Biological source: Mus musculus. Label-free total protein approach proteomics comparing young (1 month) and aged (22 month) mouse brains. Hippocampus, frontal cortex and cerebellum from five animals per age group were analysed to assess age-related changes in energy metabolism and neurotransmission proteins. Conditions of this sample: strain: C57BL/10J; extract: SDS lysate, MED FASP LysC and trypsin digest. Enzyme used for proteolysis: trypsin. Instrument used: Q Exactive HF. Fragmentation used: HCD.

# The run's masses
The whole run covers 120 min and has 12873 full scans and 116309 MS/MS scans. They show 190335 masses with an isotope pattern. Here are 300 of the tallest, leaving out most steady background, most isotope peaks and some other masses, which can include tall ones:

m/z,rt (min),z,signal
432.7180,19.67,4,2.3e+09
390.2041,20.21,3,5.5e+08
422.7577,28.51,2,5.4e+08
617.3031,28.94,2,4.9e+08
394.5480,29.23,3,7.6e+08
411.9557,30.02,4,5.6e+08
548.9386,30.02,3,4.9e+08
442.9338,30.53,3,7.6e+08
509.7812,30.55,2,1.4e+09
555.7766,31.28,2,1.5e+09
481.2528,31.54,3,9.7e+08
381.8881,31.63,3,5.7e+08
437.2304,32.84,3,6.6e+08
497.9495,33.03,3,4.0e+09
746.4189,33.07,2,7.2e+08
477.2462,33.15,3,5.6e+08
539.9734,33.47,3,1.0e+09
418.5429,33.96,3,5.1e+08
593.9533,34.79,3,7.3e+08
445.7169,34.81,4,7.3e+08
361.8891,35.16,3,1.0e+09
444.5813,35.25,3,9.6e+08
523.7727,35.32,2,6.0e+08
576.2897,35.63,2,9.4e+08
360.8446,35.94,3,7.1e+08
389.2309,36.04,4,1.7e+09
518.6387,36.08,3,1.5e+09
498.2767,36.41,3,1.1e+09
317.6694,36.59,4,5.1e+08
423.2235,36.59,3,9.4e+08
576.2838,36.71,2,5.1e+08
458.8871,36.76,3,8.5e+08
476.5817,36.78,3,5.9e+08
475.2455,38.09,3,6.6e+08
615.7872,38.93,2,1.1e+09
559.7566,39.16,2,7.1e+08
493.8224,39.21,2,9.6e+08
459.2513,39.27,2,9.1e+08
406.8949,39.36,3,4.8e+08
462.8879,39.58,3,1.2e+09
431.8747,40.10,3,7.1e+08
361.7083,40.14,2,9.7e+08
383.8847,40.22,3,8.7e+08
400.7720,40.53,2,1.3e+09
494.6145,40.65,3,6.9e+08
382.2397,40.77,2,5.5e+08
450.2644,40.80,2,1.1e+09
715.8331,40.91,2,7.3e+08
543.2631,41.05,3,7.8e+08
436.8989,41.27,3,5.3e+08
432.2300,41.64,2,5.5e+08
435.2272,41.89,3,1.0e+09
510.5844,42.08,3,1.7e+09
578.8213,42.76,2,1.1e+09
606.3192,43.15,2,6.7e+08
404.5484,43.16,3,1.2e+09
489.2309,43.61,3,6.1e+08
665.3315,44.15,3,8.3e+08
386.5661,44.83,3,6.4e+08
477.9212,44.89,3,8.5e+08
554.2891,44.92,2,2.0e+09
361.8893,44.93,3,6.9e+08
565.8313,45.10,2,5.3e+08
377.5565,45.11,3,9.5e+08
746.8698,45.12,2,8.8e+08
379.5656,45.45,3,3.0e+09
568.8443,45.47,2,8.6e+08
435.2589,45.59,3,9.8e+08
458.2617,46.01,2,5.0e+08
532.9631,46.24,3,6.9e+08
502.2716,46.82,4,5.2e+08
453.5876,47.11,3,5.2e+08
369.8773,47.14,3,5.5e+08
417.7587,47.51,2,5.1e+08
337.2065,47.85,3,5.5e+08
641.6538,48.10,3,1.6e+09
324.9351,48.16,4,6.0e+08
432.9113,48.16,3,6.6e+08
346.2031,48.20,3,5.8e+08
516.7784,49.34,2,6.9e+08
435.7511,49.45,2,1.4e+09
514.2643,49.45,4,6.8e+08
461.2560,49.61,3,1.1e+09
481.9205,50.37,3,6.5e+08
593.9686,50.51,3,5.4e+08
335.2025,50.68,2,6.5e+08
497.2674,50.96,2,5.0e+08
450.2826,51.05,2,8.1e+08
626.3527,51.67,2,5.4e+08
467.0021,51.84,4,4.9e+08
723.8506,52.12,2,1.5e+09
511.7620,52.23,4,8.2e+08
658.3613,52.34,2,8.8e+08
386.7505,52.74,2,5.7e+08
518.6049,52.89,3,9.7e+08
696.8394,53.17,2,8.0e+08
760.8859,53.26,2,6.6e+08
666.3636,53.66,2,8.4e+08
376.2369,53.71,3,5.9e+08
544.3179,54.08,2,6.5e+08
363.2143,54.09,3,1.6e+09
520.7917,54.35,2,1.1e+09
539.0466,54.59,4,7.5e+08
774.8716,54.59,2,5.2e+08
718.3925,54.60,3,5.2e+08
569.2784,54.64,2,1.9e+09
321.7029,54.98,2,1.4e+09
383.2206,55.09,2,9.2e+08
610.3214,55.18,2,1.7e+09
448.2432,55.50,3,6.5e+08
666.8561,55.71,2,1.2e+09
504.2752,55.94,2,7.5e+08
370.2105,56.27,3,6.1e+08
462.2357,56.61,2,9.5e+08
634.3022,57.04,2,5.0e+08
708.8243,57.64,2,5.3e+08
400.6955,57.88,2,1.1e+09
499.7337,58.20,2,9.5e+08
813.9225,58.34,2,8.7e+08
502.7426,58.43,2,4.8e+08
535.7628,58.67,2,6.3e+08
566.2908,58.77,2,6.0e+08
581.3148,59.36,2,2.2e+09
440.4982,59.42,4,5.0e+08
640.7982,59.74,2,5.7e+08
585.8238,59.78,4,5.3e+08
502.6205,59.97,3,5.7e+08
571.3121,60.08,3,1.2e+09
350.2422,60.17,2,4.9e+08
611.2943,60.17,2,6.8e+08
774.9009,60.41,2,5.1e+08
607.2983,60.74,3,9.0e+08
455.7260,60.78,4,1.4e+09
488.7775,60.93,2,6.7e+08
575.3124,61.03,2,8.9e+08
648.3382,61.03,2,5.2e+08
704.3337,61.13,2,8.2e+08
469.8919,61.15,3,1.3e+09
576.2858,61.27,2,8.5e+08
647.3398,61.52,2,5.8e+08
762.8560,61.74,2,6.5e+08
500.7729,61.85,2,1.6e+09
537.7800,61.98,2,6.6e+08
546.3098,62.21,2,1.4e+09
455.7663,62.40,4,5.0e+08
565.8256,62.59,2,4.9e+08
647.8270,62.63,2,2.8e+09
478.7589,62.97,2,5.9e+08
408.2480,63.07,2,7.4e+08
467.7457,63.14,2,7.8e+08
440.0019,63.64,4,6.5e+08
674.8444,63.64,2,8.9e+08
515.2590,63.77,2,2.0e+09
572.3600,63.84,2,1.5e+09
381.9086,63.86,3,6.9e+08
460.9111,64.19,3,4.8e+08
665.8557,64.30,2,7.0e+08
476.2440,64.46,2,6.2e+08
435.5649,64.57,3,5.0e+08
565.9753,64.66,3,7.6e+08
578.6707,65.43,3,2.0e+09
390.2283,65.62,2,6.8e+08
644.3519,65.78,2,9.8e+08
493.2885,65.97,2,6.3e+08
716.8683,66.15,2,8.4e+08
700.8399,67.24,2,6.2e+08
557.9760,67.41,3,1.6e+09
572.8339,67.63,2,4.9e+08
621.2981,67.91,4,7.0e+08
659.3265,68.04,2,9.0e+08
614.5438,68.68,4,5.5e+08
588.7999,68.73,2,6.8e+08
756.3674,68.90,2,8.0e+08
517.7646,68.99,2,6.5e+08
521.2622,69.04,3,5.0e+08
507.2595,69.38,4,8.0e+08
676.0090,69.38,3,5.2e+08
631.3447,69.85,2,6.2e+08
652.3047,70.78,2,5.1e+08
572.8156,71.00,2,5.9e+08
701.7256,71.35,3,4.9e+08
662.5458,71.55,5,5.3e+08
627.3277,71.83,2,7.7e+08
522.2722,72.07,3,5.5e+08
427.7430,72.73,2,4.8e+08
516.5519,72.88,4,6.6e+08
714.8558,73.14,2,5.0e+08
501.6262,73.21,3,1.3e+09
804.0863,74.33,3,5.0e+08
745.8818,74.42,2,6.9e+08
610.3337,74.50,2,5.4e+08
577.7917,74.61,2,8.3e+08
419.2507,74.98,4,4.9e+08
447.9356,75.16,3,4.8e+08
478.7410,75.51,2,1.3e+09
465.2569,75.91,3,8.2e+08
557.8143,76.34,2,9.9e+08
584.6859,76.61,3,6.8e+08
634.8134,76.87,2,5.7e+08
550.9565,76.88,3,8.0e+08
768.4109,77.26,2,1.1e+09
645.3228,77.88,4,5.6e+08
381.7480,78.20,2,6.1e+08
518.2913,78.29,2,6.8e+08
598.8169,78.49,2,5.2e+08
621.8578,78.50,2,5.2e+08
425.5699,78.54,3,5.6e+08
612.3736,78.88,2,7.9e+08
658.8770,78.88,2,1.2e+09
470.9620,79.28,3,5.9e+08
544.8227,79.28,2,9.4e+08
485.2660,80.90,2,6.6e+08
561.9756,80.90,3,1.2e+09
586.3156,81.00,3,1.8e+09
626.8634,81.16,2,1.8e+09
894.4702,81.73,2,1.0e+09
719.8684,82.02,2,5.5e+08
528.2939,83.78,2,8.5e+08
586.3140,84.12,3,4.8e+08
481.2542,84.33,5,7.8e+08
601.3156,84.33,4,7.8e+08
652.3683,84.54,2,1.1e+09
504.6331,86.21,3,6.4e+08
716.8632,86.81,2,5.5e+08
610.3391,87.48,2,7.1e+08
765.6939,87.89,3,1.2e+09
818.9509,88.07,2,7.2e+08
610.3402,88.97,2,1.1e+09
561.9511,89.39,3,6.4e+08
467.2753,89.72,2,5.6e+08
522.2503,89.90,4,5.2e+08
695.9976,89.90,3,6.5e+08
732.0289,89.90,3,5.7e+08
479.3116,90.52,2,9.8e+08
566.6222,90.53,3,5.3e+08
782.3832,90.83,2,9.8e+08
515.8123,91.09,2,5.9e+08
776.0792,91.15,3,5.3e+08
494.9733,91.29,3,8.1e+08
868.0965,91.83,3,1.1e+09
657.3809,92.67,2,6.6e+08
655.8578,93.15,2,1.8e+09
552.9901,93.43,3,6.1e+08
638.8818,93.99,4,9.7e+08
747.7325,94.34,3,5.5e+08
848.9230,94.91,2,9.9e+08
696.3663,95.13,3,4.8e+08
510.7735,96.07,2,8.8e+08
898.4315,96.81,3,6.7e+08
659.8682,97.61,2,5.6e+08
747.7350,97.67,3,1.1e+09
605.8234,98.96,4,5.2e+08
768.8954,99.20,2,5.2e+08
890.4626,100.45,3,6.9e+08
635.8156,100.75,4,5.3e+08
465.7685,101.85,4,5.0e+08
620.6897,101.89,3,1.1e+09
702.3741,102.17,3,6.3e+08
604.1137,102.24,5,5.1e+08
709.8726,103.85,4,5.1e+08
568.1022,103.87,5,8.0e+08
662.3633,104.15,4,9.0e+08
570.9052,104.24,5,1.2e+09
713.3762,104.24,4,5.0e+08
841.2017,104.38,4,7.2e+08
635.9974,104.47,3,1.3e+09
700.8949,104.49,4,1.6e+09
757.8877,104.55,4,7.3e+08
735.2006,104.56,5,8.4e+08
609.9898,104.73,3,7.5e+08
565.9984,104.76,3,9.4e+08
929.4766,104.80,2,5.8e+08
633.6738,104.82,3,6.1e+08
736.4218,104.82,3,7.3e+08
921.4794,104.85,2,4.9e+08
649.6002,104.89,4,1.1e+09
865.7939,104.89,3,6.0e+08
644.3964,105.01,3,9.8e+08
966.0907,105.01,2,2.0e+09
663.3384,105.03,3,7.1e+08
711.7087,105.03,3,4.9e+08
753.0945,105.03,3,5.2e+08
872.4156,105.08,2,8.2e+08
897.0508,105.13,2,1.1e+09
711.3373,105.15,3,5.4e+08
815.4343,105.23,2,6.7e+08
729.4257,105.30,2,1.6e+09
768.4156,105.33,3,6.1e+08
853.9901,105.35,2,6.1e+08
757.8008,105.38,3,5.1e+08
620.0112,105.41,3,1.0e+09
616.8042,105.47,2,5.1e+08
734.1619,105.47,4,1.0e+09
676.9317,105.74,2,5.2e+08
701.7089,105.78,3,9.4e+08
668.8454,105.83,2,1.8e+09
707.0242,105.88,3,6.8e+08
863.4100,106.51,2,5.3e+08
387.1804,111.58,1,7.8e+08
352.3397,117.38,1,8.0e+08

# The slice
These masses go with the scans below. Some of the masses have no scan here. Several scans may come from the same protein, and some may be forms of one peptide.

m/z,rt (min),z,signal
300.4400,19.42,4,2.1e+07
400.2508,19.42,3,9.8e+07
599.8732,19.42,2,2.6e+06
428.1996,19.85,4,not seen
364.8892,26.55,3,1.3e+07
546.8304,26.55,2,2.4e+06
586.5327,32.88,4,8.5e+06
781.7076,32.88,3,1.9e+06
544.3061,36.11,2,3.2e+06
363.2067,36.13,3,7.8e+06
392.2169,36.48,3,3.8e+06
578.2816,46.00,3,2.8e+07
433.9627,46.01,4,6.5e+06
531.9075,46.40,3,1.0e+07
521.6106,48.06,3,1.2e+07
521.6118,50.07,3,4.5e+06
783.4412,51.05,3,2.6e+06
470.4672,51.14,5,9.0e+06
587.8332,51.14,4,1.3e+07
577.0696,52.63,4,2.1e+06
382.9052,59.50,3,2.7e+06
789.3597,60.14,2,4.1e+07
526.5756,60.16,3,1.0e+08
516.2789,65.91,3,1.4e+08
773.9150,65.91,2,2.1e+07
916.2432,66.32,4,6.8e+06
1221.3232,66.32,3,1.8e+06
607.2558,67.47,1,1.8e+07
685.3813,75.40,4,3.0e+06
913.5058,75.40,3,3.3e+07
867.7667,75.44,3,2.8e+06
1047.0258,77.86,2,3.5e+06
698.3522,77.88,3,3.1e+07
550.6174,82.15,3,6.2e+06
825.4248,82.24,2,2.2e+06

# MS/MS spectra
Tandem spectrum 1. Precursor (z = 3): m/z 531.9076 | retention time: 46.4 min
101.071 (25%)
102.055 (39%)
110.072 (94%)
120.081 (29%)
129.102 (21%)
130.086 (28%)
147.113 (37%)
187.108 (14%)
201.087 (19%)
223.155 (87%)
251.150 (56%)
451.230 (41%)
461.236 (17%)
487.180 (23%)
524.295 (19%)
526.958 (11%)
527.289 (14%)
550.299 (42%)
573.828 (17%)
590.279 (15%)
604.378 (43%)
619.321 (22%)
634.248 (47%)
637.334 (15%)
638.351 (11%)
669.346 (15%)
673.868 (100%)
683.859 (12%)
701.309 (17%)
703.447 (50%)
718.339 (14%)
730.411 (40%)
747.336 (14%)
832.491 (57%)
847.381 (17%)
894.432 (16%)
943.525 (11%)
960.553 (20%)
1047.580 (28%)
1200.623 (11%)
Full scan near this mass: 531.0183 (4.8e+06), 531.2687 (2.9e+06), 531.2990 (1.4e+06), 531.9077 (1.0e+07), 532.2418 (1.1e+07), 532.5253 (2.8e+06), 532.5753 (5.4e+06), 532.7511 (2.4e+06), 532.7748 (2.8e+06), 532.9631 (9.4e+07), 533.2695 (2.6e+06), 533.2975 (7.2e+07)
Assignment: HMM(+15.99)AFIEQEANEK (50%); or HM(+15.99)MAFIEQEANEK (45%)
Localization is not certain.
Peak labels, assuming the first:
imm. Q	101.071
imm. E	102.055
imm. H	110.072
imm. F	120.081
y1-H2O	129.102
y1-NH3	130.086
y1	147.113
y4	461.236
b4	487.180
y5	590.279
b5	634.248
y6-NH3	701.309
y6	718.339
b6	747.336
y7	847.381

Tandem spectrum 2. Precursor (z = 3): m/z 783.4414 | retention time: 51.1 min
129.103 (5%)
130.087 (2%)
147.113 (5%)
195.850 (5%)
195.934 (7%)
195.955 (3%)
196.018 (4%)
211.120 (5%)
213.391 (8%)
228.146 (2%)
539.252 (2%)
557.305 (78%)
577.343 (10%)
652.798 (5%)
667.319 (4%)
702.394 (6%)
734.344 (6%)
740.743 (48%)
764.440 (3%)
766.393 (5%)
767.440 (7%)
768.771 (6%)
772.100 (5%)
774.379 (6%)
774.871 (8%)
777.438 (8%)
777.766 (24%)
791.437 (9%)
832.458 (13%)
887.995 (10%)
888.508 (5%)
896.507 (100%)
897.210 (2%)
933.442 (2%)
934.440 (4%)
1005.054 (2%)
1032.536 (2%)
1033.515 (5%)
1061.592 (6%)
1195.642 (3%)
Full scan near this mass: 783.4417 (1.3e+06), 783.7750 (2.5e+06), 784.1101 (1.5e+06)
Assignment: ARLTDPIPTTETSIAPRQRPK (90%)
Peak labels:
y1-H2O	129.103
y1-NH3	130.087
y1	147.113
b2-NH3	211.120
b2	228.146
b5	557.305
y10++	577.343
b7	767.440
precursor-H2O+++	777.438
precursor-NH3+++	777.766
y14++	791.437
y16-NH3++	887.995
y16++	896.507
b11	1195.642

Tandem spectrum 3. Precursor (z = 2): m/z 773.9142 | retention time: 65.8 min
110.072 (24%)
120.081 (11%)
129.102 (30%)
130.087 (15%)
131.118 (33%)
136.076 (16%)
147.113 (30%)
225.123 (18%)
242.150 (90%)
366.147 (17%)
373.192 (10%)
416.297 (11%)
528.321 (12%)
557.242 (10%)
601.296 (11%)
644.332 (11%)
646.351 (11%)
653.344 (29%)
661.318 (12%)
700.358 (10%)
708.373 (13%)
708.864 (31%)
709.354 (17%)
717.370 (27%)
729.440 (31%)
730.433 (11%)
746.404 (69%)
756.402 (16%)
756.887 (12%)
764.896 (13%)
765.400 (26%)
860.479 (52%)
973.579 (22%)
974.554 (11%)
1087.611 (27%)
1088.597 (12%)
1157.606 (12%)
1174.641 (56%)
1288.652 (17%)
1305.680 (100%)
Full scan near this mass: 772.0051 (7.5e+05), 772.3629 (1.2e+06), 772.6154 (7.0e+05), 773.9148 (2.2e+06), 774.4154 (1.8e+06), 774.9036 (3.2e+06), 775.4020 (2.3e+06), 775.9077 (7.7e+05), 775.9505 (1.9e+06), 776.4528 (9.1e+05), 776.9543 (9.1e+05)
Assignment: IQMSNLMNQARLK (99%)
Peak labels:
y1-H2O	129.102
y1-NH3	130.087
y1	147.113
b2-NH3	225.123
b2	242.150
b3	373.192
y3	416.297
b5-NH3	557.242
y11-H2O++	644.332
y11++	653.344
y12-H2O++	708.373
y12-NH3++	708.864
y12++	717.370
y6	729.440
precursor-NH3++	765.400
y7	860.479
y8	973.579
y9	1087.611
y10-NH3	1157.606
y10	1174.641
y11-NH3	1288.652
y11	1305.680

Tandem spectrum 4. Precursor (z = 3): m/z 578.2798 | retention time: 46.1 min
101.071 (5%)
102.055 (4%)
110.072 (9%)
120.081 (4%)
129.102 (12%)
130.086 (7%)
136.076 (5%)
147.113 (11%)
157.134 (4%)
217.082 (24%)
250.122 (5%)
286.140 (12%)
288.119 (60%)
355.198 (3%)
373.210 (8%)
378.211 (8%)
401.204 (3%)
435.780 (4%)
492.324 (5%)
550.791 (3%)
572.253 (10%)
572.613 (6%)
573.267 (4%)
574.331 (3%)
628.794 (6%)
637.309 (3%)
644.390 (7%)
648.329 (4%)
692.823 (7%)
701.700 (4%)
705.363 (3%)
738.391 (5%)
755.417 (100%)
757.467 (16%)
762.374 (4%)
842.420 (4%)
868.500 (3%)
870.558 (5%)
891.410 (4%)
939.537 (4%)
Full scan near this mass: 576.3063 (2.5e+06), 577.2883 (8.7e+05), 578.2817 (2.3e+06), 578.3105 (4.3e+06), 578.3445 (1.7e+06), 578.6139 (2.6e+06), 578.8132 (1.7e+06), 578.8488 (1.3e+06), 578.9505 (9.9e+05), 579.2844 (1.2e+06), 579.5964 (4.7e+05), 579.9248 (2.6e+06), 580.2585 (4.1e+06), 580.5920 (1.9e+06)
Assignment: RMFVNNEHDLQVCK (99%)
Peak labels:
imm. Q	101.071
imm. E	102.055
imm. H	110.072
imm. F	120.081
y1-H2O	129.102
y1-NH3	130.086
y1	147.113
y2	250.122
b9++	572.253
b10++	628.794
b5	648.329
b11++	692.823
y6	705.363
b6	762.374
y7	842.420
b7	891.410

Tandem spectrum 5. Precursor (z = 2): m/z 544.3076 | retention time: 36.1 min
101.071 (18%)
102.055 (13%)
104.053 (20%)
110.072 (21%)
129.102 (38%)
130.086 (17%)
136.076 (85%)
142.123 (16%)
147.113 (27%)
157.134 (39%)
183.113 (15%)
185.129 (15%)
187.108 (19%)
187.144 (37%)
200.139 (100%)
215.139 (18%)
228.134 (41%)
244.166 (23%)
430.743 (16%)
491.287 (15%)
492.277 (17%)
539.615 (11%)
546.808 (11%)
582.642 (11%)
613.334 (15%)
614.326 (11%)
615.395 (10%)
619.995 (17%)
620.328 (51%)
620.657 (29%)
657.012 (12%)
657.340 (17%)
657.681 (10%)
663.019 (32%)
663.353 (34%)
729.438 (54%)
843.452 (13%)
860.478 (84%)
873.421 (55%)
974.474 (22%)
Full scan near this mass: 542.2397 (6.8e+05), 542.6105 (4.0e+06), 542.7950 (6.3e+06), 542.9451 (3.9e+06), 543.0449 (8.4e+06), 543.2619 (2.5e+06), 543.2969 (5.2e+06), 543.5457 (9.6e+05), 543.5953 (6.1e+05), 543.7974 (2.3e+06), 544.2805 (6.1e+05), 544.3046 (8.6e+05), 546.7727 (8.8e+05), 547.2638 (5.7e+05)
Against scan 3, the neutral mass is about 459.21 Da lighter. Recurring here: that scan's y1, y6 and y7.
Assignment: NLMNQARLK (99%)
Peak labels:
imm. Q	101.071
imm. M	104.053
y1-H2O	129.102
y1-NH3	130.086
y1	147.113
a2	200.139
b2	228.134
y7++	430.743
y5	615.395
y6	729.438
y7-NH3	843.452
y7	860.478

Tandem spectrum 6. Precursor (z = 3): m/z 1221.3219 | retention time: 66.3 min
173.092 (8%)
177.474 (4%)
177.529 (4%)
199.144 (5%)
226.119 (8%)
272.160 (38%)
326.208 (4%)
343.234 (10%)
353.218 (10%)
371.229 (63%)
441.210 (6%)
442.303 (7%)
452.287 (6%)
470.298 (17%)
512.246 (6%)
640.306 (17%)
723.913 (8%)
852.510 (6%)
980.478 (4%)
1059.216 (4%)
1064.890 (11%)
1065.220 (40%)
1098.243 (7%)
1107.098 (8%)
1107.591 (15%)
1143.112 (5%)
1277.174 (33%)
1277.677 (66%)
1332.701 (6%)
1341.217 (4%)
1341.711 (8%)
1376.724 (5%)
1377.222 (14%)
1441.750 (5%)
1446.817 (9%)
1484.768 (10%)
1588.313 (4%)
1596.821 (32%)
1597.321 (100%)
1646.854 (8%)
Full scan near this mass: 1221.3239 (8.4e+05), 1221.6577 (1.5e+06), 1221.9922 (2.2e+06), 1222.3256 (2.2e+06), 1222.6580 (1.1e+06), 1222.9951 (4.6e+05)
Assignment: TAVVVPQSQAQPATAPQAAAAQEPGQIQAPVRQQPK (90%)
Peak labels:
b2	173.092
int VV	199.144
int PQ	226.119
b3	272.160
a4	343.234
b4-H2O	353.218
b4	371.229
int PQSQ	441.210
a5	442.303
b5-H2O	452.287
b5	470.298
int PQSQA	512.246
int PQSQAQ	640.306
y13++	723.913
y7	852.510
y21++	1107.098
y21++ iso1	1107.591
y25++	1277.174
b13	1277.677
y26-NH3++	1332.701
y26++	1341.217
y26++ iso1	1341.711
y27++	1376.724
y27++ iso1	1377.222
y13	1446.817
y31-NH3++	1588.313
y31++	1596.821
y31++ iso1	1597.321

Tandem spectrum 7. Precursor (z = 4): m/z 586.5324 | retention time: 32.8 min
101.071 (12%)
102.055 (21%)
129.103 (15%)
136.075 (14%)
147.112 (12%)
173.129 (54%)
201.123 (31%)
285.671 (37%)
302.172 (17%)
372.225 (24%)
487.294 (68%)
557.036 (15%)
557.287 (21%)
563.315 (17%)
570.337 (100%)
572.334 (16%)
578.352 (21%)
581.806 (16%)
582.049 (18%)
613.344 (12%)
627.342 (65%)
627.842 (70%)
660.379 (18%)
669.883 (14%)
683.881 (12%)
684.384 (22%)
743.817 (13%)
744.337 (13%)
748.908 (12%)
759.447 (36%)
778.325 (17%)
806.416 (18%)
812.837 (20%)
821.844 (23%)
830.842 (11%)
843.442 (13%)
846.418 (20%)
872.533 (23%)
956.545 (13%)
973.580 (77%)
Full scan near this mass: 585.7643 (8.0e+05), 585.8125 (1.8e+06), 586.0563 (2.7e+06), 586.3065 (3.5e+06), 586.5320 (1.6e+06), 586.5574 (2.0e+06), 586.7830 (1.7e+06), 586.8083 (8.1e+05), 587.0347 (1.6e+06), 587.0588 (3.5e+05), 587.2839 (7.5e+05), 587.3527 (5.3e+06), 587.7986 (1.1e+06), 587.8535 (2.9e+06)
Assignment: NTQGGHSRNSSGSSESSLPNLAR (60%); or anything else (40%)
Peak labels:
imm. Q	101.071
imm. E	102.055
y5++	285.671
y5	570.337
b15++	743.817
b16-H2O++	778.325
b17-H2O++	821.844
b17++	830.842
Likely co-fragmented peptide: TVTIVVRGSNK (2+, m/z 587.35): y1 147.112, b2 201.123, b3 302.172, y6 660.379, y7 759.447, y8 872.533, y9 973.580

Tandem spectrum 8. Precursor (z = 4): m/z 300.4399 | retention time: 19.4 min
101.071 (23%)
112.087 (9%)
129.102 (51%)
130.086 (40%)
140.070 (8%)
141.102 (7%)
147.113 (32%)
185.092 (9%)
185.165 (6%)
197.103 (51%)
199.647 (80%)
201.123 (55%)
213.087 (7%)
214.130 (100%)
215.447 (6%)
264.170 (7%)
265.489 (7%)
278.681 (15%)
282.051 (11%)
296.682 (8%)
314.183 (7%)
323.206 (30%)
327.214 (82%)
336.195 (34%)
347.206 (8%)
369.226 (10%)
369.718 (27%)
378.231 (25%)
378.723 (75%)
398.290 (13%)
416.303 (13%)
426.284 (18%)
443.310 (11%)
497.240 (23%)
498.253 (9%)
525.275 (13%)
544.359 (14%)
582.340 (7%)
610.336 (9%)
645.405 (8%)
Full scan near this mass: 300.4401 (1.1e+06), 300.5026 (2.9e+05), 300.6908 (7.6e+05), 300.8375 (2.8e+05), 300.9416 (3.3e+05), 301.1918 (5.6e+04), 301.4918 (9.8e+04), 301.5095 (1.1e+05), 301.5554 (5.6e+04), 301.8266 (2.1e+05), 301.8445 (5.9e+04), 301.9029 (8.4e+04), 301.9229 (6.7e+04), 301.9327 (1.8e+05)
Assignment: GRLVQTQRLK (99%)
Peak labels:
imm. Q	101.071
imm. R-NH3	112.087
y1-H2O	129.102
y1-NH3	130.086
y1	147.113
b2-NH3	197.103
b2	214.130
y4-NH3++	264.170
y5++	323.206
b3	327.214
y6-H2O++	378.231
y6-NH3++	378.723
y3-H2O	398.290
y3	416.303
b4	426.284
y4	544.359
y5	645.405

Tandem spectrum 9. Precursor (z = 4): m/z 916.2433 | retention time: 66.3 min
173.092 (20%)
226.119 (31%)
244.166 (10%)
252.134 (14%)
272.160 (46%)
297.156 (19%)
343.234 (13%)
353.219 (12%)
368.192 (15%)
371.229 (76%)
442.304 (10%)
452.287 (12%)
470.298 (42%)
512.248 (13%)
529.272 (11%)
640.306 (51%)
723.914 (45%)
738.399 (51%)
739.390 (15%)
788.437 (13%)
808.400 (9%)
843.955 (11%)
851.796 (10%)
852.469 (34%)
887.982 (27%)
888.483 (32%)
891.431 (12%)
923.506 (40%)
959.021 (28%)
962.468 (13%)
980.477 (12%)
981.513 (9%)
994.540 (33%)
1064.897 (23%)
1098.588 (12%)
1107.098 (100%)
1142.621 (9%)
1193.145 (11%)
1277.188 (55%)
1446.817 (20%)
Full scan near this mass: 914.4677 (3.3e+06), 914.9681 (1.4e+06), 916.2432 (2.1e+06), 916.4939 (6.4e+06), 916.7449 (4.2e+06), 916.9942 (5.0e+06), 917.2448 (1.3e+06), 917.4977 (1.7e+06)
The same neutral mass as scan 6, in a different charge state and at about the same time. Shared peaks include that scan's b2, b3, b4, b5, y13, y13++, y21++ and y25++.
Assignment: TAVVVPQSQAQPATAPQAAAAQEPGQIQAPVRQQPK (90%)
Peak labels:
b2	173.092
int PQ	226.119
y2	244.166
b3	272.160
int AQP	297.156
a4	343.234
b4-H2O	353.219
int AQPA	368.192
b4	371.229
a5	442.304
b5-H2O	452.287
b5	470.298
int PQSQA	512.248
int PQSQAQ	640.306
y13++	723.914
y21+++	738.399
y14++	788.437
y15-NH3++	843.955
y25+++	851.796
y15++	852.469
y16++	887.982
y16++ iso1	888.483
y17++	923.506
y18++	959.021
y19++	994.540
y31+++	1064.897
y21-NH3++	1098.588
y21++	1107.098
y22++	1142.621
y23++	1193.145
y25++	1277.188
y13	1446.817

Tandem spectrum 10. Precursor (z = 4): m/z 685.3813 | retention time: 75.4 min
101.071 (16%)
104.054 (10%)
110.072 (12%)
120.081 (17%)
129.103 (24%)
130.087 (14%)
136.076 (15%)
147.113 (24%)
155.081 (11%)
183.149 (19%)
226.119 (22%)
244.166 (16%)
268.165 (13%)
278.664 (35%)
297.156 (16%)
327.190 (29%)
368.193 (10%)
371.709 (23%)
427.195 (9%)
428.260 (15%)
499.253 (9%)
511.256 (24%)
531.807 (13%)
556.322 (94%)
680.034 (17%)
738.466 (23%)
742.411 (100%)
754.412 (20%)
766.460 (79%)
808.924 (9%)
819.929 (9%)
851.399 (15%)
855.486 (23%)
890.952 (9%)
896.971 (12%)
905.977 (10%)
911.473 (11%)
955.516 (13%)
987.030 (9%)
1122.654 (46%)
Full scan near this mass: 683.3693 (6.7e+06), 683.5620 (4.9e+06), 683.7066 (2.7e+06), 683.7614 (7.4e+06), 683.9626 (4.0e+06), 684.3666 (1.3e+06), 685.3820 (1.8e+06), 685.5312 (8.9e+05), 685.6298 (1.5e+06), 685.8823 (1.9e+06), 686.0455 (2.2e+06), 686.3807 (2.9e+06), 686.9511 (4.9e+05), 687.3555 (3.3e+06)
Assignment: RATVQPLPQAAGPSNQPGLLPSVSQPK (90%)
Peak labels:
imm. Q	101.071
y1-H2O	129.103
y1-NH3	130.087
y1	147.113
int GP	155.081
int QP	226.119
y2	244.166
int PGL	268.165
b5++	278.664
int PQA	297.156
b6++	327.190
int PQAA	368.193
y7++	371.709
int PSNQ	427.195
b4	428.260
int PSVSQ	499.253
b10++	531.807
b5	556.322
a7	738.466
y7	742.411
b7	766.460
b16++	808.924
y20++	987.030
y11	1122.654

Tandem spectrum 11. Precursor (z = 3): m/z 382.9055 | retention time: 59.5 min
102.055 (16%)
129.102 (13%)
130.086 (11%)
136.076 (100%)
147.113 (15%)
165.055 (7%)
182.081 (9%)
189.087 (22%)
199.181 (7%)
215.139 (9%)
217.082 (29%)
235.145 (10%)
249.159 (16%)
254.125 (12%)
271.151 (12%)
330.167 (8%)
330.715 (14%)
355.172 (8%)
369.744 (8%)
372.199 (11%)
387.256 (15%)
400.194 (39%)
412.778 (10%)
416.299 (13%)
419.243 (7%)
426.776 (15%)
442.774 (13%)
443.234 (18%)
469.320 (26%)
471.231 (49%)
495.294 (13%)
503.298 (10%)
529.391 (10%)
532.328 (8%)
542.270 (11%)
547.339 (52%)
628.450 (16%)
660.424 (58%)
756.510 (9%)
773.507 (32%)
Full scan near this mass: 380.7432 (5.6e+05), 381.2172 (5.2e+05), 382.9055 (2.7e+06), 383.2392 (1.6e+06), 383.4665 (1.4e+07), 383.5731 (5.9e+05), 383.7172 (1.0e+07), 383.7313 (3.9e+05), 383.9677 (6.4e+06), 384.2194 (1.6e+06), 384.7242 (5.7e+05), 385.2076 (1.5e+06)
Assignment: YLNQVLRLK (99%)
Peak labels:
y1-H2O	129.102
y1-NH3	130.086
imm. Y	136.076
y1	147.113
a2	249.159
y3	416.299
y5	628.450
y6	756.510
Likely co-fragmented peptide: NREAASELLMRLK (4+, m/z 383.47): b2 271.151, b3 400.194, b4 471.231, b5 542.270, y4 547.339, y5 660.424, y6 773.507

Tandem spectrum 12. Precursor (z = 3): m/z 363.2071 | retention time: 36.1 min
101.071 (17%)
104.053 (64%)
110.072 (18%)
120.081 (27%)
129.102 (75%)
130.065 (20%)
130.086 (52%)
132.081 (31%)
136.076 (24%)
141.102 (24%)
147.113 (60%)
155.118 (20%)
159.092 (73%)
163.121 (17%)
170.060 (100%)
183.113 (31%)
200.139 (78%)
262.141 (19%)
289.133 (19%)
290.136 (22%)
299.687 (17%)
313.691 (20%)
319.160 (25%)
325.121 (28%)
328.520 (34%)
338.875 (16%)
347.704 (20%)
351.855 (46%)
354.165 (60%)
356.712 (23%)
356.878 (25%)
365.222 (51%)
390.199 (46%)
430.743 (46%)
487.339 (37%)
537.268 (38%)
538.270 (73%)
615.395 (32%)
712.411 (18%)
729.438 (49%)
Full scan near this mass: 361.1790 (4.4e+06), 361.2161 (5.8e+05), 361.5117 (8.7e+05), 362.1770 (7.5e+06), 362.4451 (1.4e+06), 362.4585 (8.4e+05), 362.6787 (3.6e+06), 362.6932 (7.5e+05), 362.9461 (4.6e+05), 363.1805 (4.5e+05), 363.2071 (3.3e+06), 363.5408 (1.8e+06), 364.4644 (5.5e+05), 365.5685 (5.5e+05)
Same neutral mass as scan 5, at another charge and at about the same time. The peaks in common include that scan's y1, y5, y6 and y7++.
Assignment: NLMNQARLK (99%)
Peak labels:
imm. Q	101.071
imm. M	104.053
y1-H2O	129.102
y1-NH3	130.086
y1	147.113
a2	200.139
y5-NH3++	299.687
y6-NH3++	356.712
y6++	365.222
y7++	430.743
y4	487.339
y5	615.395
y6-NH3	712.411
y6	729.438

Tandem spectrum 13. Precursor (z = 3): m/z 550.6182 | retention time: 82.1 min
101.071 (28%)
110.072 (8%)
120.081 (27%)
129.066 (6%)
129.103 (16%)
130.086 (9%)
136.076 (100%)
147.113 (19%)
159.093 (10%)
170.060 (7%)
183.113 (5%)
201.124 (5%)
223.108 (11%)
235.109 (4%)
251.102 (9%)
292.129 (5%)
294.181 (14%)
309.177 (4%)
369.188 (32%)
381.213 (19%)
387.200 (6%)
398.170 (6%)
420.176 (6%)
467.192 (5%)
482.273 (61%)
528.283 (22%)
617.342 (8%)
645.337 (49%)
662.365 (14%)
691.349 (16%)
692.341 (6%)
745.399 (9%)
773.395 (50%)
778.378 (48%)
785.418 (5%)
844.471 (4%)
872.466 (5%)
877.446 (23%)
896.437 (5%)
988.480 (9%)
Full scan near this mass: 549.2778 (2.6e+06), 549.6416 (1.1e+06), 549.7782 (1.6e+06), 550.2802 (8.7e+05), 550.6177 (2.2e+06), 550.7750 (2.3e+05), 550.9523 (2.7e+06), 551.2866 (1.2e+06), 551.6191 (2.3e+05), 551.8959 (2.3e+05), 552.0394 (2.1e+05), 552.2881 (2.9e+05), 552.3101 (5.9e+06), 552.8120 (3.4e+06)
Assignment: RPDIYQVSYFSFK (99%)
Peak labels:
imm. Q	101.071
imm. F	120.081
y1-H2O	129.103
y1-NH3	130.086
imm. Y	136.076
y1	147.113
int SY-CO	223.108
int FS	235.109
int SY	251.102
int YQ	292.129
y2	294.181
b3	369.188
y3	381.213
b6++	387.200
int SYF	398.170
b4	482.273
y4	528.283
a5	617.342
b5	645.337
y5	691.349
a6	745.399
b6	773.395
y6	778.378
a7	844.471
b7	872.466
y7	877.446
y8-NH3	988.480

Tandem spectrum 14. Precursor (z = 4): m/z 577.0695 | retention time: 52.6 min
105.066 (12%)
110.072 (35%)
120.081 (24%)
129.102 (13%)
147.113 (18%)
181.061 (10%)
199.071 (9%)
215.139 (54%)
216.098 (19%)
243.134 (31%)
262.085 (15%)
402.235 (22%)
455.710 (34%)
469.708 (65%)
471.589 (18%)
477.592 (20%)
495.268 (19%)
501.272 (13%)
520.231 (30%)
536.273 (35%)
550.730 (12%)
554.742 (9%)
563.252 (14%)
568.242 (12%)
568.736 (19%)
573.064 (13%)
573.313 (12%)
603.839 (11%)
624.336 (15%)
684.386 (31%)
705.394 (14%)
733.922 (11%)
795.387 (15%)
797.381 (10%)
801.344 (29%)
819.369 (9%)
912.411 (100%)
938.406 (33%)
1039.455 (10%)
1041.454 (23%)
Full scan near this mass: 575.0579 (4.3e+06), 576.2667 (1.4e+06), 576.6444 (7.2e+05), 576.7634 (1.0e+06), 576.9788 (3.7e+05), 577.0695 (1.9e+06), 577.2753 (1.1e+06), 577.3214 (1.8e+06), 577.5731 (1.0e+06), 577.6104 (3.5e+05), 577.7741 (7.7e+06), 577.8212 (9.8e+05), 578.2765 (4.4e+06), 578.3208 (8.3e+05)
Assignment: AGHRRILSDVTHSAVFGVPASK (90%)
Peak labels:
imm. H	110.072
imm. F	120.081
y1-H2O	129.102
y1	147.113
y4	402.235
b13+++	477.592
b9-NH3++	495.268
b14+++	501.272
b11++	603.839
y7	705.394

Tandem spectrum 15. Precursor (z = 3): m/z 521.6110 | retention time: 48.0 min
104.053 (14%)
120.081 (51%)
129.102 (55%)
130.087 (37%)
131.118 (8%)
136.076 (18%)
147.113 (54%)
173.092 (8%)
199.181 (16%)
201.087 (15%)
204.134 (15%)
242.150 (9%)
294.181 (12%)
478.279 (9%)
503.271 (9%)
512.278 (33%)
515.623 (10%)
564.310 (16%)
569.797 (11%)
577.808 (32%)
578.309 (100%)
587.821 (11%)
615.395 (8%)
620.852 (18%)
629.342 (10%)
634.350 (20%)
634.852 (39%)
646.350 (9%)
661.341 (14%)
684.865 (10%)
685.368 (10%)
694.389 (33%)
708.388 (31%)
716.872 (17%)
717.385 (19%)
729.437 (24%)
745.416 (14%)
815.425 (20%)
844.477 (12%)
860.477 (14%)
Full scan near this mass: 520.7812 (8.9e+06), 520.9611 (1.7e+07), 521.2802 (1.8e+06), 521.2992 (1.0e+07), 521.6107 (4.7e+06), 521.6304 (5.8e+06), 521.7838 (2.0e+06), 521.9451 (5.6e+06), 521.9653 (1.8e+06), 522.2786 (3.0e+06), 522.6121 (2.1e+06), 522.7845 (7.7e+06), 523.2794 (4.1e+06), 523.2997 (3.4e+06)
Relative to scan 3, the neutral mass is about 16.00 Da heavier. The peaks in common include that scan's b2, y1, y6 and y7. Shifted by that mass, divided by the ion's charge: that scan's y11++ to 661.341.
Assignment: IQM(+15.99)SNLMNQARLK (99%)
Peak labels:
imm. M	104.053
y1-H2O	129.102
y1-NH3	130.087
y1	147.113
b2	242.150
y10++	587.821
y5	615.395
y11-CH4SO++	629.342
y11++	661.341
y6	729.437
y7	860.477

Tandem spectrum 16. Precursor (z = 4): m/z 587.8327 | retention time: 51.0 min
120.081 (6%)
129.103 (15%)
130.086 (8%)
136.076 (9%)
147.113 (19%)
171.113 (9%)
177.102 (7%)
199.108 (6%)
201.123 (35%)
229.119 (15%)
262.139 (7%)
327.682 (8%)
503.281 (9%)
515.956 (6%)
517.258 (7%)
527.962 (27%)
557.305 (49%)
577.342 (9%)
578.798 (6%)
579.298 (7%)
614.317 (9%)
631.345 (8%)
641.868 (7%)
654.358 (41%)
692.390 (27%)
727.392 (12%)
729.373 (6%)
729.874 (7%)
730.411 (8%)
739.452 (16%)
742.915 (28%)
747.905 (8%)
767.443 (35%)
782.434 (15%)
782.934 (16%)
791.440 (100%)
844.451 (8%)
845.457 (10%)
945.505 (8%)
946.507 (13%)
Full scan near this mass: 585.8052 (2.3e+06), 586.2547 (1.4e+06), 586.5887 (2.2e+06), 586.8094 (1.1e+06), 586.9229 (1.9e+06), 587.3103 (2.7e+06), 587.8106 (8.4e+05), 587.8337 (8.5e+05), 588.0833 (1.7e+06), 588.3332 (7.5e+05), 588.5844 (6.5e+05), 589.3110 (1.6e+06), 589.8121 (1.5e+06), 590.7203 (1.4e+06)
The same neutral mass as scan 2, at another charge and at about the same time. Shared peaks include scan 2's b5, b7, y1, y10++ and y14++.
Assignment: ARLTDPIPTTETSIAPRQRPK (90%)
Peak labels:
y1-H2O	129.103
y1-NH3	130.086
y1	147.113
int PT-CO	171.113
int PT	199.108
int SI	201.123
b6++	327.682
y14+++	527.962
b5	557.305
y10++	577.342
y11++	641.868
b6	654.358
y12++	692.390
a7	739.452
y13++	742.915
b7	767.443
y14-H2O++	782.434
y14-NH3++	782.934
y14++	791.440
y17-NH3++	945.505

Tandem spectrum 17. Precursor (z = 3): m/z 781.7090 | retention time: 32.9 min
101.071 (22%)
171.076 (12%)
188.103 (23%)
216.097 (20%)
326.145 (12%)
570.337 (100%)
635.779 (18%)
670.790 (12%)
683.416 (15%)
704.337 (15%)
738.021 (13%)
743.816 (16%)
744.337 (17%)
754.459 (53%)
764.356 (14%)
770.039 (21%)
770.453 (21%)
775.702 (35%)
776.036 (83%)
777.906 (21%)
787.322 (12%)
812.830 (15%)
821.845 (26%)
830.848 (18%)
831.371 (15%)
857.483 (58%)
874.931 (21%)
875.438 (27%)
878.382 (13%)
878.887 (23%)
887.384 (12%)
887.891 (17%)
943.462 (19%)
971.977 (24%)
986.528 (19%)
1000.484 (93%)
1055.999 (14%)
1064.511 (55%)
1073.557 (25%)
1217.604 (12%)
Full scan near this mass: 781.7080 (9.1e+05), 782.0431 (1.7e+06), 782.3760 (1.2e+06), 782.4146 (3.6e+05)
Assignment: NTQGGHSRNSSGSSESSLPNLAR (99%)
Peak labels:
imm. Q	101.071
a2	188.103
b2	216.097
b3-H2O	326.145
y5	570.337
b13++	635.779
b14-NH3++	670.790
y6	683.416
b15++	743.816
y7	770.453
precursor-H2O+++	775.702
precursor-NH3+++	776.036
b16++	787.322
b17-H2O++	821.845
b17++	830.848
y8	857.483
y17++	874.931
y17++ iso1	875.438
b18-H2O++	878.382
b18-NH3++	878.887
b18++	887.384
b18++ iso1	887.891
y18++	943.462
y19++	971.977
y9	986.528
y20++	1000.484
y21-NH3++	1055.999
y21++	1064.511
y10	1073.557
y12	1217.604

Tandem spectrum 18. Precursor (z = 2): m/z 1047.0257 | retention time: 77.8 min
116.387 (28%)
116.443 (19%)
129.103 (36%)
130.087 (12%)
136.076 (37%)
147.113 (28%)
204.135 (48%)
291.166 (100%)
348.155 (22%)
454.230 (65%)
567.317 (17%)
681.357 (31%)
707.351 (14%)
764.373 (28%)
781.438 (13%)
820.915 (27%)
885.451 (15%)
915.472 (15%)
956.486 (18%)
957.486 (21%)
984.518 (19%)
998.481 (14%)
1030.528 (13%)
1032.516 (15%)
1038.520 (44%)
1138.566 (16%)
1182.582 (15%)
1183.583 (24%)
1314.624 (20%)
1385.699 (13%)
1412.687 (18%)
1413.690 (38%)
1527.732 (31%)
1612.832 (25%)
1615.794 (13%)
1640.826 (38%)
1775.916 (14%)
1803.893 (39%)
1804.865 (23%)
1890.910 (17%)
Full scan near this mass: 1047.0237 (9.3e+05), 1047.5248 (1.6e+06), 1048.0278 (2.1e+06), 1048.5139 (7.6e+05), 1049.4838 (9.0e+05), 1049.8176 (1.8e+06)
Assignment: YTTLSYRAPEMVNLYSGK (99%)
Peak labels:
y1-H2O	129.103
y1-NH3	130.087
imm. Y	136.076
y1	147.113
y2	204.135
y3	291.166
b3-H2O	348.155
y4	454.230
y5	567.317
y6	681.357
b7	885.451
b8	956.486
b8 iso1	957.486
precursor-NH3++	1038.520
b10	1182.582
b12	1412.687

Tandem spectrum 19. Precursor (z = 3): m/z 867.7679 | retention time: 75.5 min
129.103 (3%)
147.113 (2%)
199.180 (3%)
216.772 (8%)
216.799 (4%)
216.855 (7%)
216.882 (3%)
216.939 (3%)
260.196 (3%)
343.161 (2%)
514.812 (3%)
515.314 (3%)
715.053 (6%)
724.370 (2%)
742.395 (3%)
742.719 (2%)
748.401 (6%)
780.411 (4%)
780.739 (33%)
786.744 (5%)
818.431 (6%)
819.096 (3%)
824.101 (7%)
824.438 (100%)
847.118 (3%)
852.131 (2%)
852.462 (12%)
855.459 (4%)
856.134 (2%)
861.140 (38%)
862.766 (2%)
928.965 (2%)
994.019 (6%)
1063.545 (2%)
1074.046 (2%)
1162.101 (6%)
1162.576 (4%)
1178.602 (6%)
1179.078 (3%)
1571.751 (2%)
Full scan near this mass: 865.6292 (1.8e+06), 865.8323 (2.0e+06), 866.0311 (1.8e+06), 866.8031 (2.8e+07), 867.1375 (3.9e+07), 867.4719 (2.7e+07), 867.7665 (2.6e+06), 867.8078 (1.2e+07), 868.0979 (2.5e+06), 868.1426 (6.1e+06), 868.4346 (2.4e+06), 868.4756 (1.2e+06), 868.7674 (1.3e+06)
Assignment: VENILLHDRGHYVLCDFGSATNK (60%); or anything else (40%)
Peak labels:
y1-H2O	129.103
y1	147.113
b3	343.161
y7	724.370
b21-NH3++	1162.576
y21-NH3++	1178.602

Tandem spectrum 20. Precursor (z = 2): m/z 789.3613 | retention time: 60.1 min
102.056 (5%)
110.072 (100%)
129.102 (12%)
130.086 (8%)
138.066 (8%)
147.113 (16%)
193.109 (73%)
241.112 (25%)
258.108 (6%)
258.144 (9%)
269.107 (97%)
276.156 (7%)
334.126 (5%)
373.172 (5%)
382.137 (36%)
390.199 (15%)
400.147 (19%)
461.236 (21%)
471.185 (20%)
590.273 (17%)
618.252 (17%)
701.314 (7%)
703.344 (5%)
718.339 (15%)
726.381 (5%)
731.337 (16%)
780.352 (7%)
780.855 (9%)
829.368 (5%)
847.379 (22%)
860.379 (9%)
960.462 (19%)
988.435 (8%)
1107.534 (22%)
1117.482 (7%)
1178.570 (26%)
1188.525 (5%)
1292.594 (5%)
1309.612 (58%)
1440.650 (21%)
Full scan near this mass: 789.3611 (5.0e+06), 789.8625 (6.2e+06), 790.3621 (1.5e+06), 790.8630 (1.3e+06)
Assignment: HMMAFIEQEANEK (99%)
Peak labels:
imm. E	102.056
imm. H	110.072
y1-H2O	129.102
y1-NH3	130.086
y1	147.113
a2	241.112
int EQ	258.108
y2-H2O	258.144
b2	269.107
y2	276.156
int MMA	334.126
y3-NH3	373.172
b3-H2O	382.137
y3	390.199
b3	400.147
y4	461.236
b4	471.185
y5	590.273
b5	618.252
y6-NH3	701.314
a6	703.344
y6	718.339
b6	731.337
precursor-H2O++	780.352
precursor-H2O++ iso1	780.855
y7-H2O	829.368
y7	847.379
b7	860.379
y8	960.462
b8	988.435
y9	1107.534
b9	1117.482
y10	1178.570
b10	1188.525
y11-NH3	1292.594
y11	1309.612
y12	1440.650

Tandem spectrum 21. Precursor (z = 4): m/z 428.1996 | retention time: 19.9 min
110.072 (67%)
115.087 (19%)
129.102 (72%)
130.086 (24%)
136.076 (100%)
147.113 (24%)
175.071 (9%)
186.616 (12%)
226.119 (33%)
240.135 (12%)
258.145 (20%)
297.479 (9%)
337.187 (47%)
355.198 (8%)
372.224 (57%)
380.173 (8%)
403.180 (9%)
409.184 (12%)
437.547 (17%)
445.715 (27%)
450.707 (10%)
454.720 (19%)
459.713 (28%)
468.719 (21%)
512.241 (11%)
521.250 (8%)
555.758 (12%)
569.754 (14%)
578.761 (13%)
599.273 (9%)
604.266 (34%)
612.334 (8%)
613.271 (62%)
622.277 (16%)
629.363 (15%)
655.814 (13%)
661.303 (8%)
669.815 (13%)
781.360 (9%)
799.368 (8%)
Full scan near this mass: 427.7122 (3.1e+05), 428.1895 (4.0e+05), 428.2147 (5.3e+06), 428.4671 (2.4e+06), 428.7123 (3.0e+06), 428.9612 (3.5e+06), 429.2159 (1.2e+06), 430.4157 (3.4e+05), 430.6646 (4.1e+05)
Assignment: no peptide assigned

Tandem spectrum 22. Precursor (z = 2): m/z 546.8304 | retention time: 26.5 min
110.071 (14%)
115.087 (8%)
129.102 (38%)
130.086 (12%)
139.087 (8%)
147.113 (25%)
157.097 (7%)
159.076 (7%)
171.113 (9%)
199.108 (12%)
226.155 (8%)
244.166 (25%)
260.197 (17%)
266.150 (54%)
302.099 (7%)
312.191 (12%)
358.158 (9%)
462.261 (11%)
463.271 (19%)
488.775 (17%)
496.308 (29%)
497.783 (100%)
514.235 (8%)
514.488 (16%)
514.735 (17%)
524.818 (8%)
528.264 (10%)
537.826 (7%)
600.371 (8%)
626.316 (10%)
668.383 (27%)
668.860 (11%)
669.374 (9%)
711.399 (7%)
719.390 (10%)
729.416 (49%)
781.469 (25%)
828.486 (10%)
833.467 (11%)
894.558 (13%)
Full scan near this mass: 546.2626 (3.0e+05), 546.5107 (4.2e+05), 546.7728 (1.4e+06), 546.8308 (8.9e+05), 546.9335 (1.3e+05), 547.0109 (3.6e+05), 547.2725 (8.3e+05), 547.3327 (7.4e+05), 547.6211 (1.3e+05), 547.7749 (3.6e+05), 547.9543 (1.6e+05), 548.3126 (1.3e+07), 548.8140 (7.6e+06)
Assignment: TPIIHRDLK (99%)
Peak labels:
imm. H	110.071
y1-H2O	129.102
y1-NH3	130.086
y1	147.113
a2	171.113
b2	199.108
y2	260.197
b3	312.191
y8++	496.308
precursor-H2O++	537.826
y5	668.383
y6	781.469
b7	833.467
y7	894.558

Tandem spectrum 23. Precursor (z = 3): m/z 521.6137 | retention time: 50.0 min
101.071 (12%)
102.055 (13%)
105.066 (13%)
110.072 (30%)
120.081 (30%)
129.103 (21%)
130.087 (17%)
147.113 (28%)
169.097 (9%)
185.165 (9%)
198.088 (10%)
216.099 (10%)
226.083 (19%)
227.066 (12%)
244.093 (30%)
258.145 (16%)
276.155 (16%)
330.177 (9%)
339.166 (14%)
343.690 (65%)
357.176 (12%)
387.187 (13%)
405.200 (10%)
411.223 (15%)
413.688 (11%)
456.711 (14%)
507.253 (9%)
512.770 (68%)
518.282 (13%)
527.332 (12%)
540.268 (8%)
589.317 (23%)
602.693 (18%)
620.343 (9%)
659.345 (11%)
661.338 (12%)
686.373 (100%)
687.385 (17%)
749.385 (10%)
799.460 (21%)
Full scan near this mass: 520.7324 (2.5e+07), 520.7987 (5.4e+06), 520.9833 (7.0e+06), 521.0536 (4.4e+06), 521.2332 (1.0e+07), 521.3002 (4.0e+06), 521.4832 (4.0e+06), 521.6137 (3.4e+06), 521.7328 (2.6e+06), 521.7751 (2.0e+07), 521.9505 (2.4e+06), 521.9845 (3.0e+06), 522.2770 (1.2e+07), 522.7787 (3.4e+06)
Assignment: IQMSNLM(+15.99)NQARLK (40%); or IQM(+15.99)SNLMNQARLK (15%); or anything else (45%)
Localization is not certain.
Peak labels, assuming the first:
imm. Q	101.071
y1-H2O	129.103
y1-NH3	130.087
y1	147.113
y11++	661.338

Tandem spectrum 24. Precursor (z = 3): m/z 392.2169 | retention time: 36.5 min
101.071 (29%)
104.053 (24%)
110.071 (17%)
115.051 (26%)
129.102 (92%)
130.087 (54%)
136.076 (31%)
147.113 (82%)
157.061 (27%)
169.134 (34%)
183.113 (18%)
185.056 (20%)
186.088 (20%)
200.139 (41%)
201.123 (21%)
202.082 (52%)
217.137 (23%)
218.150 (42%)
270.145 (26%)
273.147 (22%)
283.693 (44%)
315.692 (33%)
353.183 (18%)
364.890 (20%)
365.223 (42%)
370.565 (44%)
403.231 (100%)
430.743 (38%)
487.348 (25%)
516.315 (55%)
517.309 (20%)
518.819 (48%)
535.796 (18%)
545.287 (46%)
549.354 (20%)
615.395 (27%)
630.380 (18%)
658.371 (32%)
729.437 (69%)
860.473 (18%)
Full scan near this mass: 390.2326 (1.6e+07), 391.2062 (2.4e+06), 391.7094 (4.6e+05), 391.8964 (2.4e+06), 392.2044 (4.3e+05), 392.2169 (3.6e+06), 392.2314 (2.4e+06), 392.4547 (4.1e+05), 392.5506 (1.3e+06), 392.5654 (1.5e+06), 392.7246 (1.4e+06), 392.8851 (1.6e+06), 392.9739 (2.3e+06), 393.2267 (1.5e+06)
Relative to scan 5, this peptide measures about 87.03 Da heavier. Recurring here: scan 5's y1, y5, y6, y7 and y7++.
Assignment: SNLMNQARLK (99%)
Peak labels:
imm. Q	101.071
imm. M	104.053
y1-H2O	129.102
y1-NH3	130.087
y1	147.113
b2-NH3	185.056
y3-NH3++	200.139
b2	202.082
y6++	365.223
y7++	430.743
y9-NH3++	535.796
y5	615.395
y6	729.437
y7	860.473

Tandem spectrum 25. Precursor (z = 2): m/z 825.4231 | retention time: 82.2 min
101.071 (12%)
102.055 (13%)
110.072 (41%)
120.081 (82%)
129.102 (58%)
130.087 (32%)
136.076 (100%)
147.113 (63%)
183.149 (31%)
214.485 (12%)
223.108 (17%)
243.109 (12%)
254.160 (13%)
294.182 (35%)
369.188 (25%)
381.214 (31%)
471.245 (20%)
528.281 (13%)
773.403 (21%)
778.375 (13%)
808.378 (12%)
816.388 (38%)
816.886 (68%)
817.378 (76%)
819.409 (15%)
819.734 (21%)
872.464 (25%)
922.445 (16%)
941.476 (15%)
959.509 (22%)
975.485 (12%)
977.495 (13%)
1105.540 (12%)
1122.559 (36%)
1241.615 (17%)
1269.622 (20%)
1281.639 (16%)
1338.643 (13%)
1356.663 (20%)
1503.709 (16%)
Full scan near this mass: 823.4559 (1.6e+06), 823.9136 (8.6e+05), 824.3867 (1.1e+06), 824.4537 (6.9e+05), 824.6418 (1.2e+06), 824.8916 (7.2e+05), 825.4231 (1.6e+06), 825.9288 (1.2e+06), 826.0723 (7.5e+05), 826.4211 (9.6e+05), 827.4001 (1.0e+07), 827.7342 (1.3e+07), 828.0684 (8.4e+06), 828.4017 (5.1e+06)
Same neutral mass as scan 13, in a different charge state and at about the same time. Shared peaks include that scan's b3, b6, b7, y1, y2, y3, y4 and y6.
Assignment: RPDIYQVSYFSFK (99%)
Peak labels:
imm. Q	101.071
imm. F	120.081
y1-H2O	129.102
y1-NH3	130.087
imm. Y	136.076
y1	147.113
b2	254.160
y2	294.182
b3	369.188
y3	381.214
b8-H2O++	471.245
y4	528.281
b6	773.403
y6	778.375
b7	872.464
b8-H2O	941.476
b8	959.509
b9-NH3	1105.540
b9	1122.559
b10	1269.622
y10	1281.639
b11-H2O	1338.643
b11	1356.663
b12	1503.709

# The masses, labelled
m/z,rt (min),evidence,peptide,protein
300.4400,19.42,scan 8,GRLVQTQRLK,Atp6v1e1 (or a close relative)
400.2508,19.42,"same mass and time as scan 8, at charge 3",GRLVQTQRLK,Atp6v1e1 (or a close relative)
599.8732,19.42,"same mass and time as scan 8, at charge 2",GRLVQTQRLK,Atp6v1e1 (or a close relative)
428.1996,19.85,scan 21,unknown,-
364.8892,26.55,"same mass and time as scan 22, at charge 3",TPIIHRDLK,Aak1 (or a close relative)
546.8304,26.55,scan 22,TPIIHRDLK,Aak1 (or a close relative)
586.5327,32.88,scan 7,NTQGGHSRNSSGSSESSLPNLAR (uncertain),"Aak1, if the peptide is right"
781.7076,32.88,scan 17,NTQGGHSRNSSGSSESSLPNLAR,Aak1
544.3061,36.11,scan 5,NLMNQARLK,Atp6v1e1
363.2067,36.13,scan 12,NLMNQARLK,Atp6v1e1
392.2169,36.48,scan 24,SNLMNQARLK,Atp6v1e1
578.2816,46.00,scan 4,RMFVNNEHDLQVCK,Aak1
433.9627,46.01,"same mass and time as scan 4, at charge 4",RMFVNNEHDLQVCK,Aak1
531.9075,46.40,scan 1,HMM(+15.99)AFIEQEANEK (site uncertain),Atp6v1e1 (or a close relative)
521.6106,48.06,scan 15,IQM(+15.99)SNLMNQARLK,Atp6v1e1
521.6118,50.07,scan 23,IQMSNLM(+15.99)NQARLK (only a guess),"Atp6v1e1, if the peptide is right"
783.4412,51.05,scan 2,ARLTDPIPTTETSIAPRQRPK,Aak1
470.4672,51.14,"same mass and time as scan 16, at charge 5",ARLTDPIPTTETSIAPRQRPK,Aak1
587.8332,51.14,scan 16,ARLTDPIPTTETSIAPRQRPK,Aak1
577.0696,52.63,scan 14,AGHRRILSDVTHSAVFGVPASK,Aak1
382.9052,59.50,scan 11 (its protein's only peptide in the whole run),YLNQVLRLK,Chka (rests on one peptide)
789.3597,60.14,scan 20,HMMAFIEQEANEK,Atp6v1e1 (or a close relative)
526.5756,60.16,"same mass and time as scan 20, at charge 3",HMMAFIEQEANEK,Atp6v1e1 (or a close relative)
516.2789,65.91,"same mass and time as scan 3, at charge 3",IQMSNLMNQARLK,Atp6v1e1
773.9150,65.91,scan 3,IQMSNLMNQARLK,Atp6v1e1
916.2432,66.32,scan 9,TAVVVPQSQAQPATAPQAAAAQEPGQIQAPVRQQPK,Aak1
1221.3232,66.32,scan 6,TAVVVPQSQAQPATAPQAAAAQEPGQIQAPVRQQPK,Aak1
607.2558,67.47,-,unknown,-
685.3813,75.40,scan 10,RATVQPLPQAAGPSNQPGLLPSVSQPK,Aak1
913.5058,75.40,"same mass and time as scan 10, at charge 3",RATVQPLPQAAGPSNQPGLLPSVSQPK,Aak1
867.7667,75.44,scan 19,VENILLHDRGHYVLCDFGSATNK (uncertain),"Aak1, if the peptide is right"
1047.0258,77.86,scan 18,YTTLSYRAPEMVNLYSGK,Aak1
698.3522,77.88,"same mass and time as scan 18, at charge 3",YTTLSYRAPEMVNLYSGK,Aak1
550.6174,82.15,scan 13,RPDIYQVSYFSFK,Aak1
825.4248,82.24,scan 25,RPDIYQVSYFSFK,Aak1

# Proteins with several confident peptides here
- Scans 1, 3, 5, 8, 12, 15, 20 and 24: 5 peptides of V-type proton ATPase subunit E 1 (Atp6v1e1, P50518). These scans cover residues 14-26, 43-52 and 70-82 of its 226 residues. 2 of the peptides could also come from a close relative. Scan 23 may belong here too.
- Scans 2, 4, 6, 9, 10, 13, 14, 16, 17, 18, 22 and 25: 9 peptides of AP2-associated protein kinase 1 (Aak1, Q3UHJ0). These scans cover residues 75-88, 170-178, 220-237, 301-313, 351-371, 393-419, 565-600, 628-649 and 926-948 of its 959 residues. 1 of the peptides could also come from a close relative. Scans 7 and 19 may belong here too.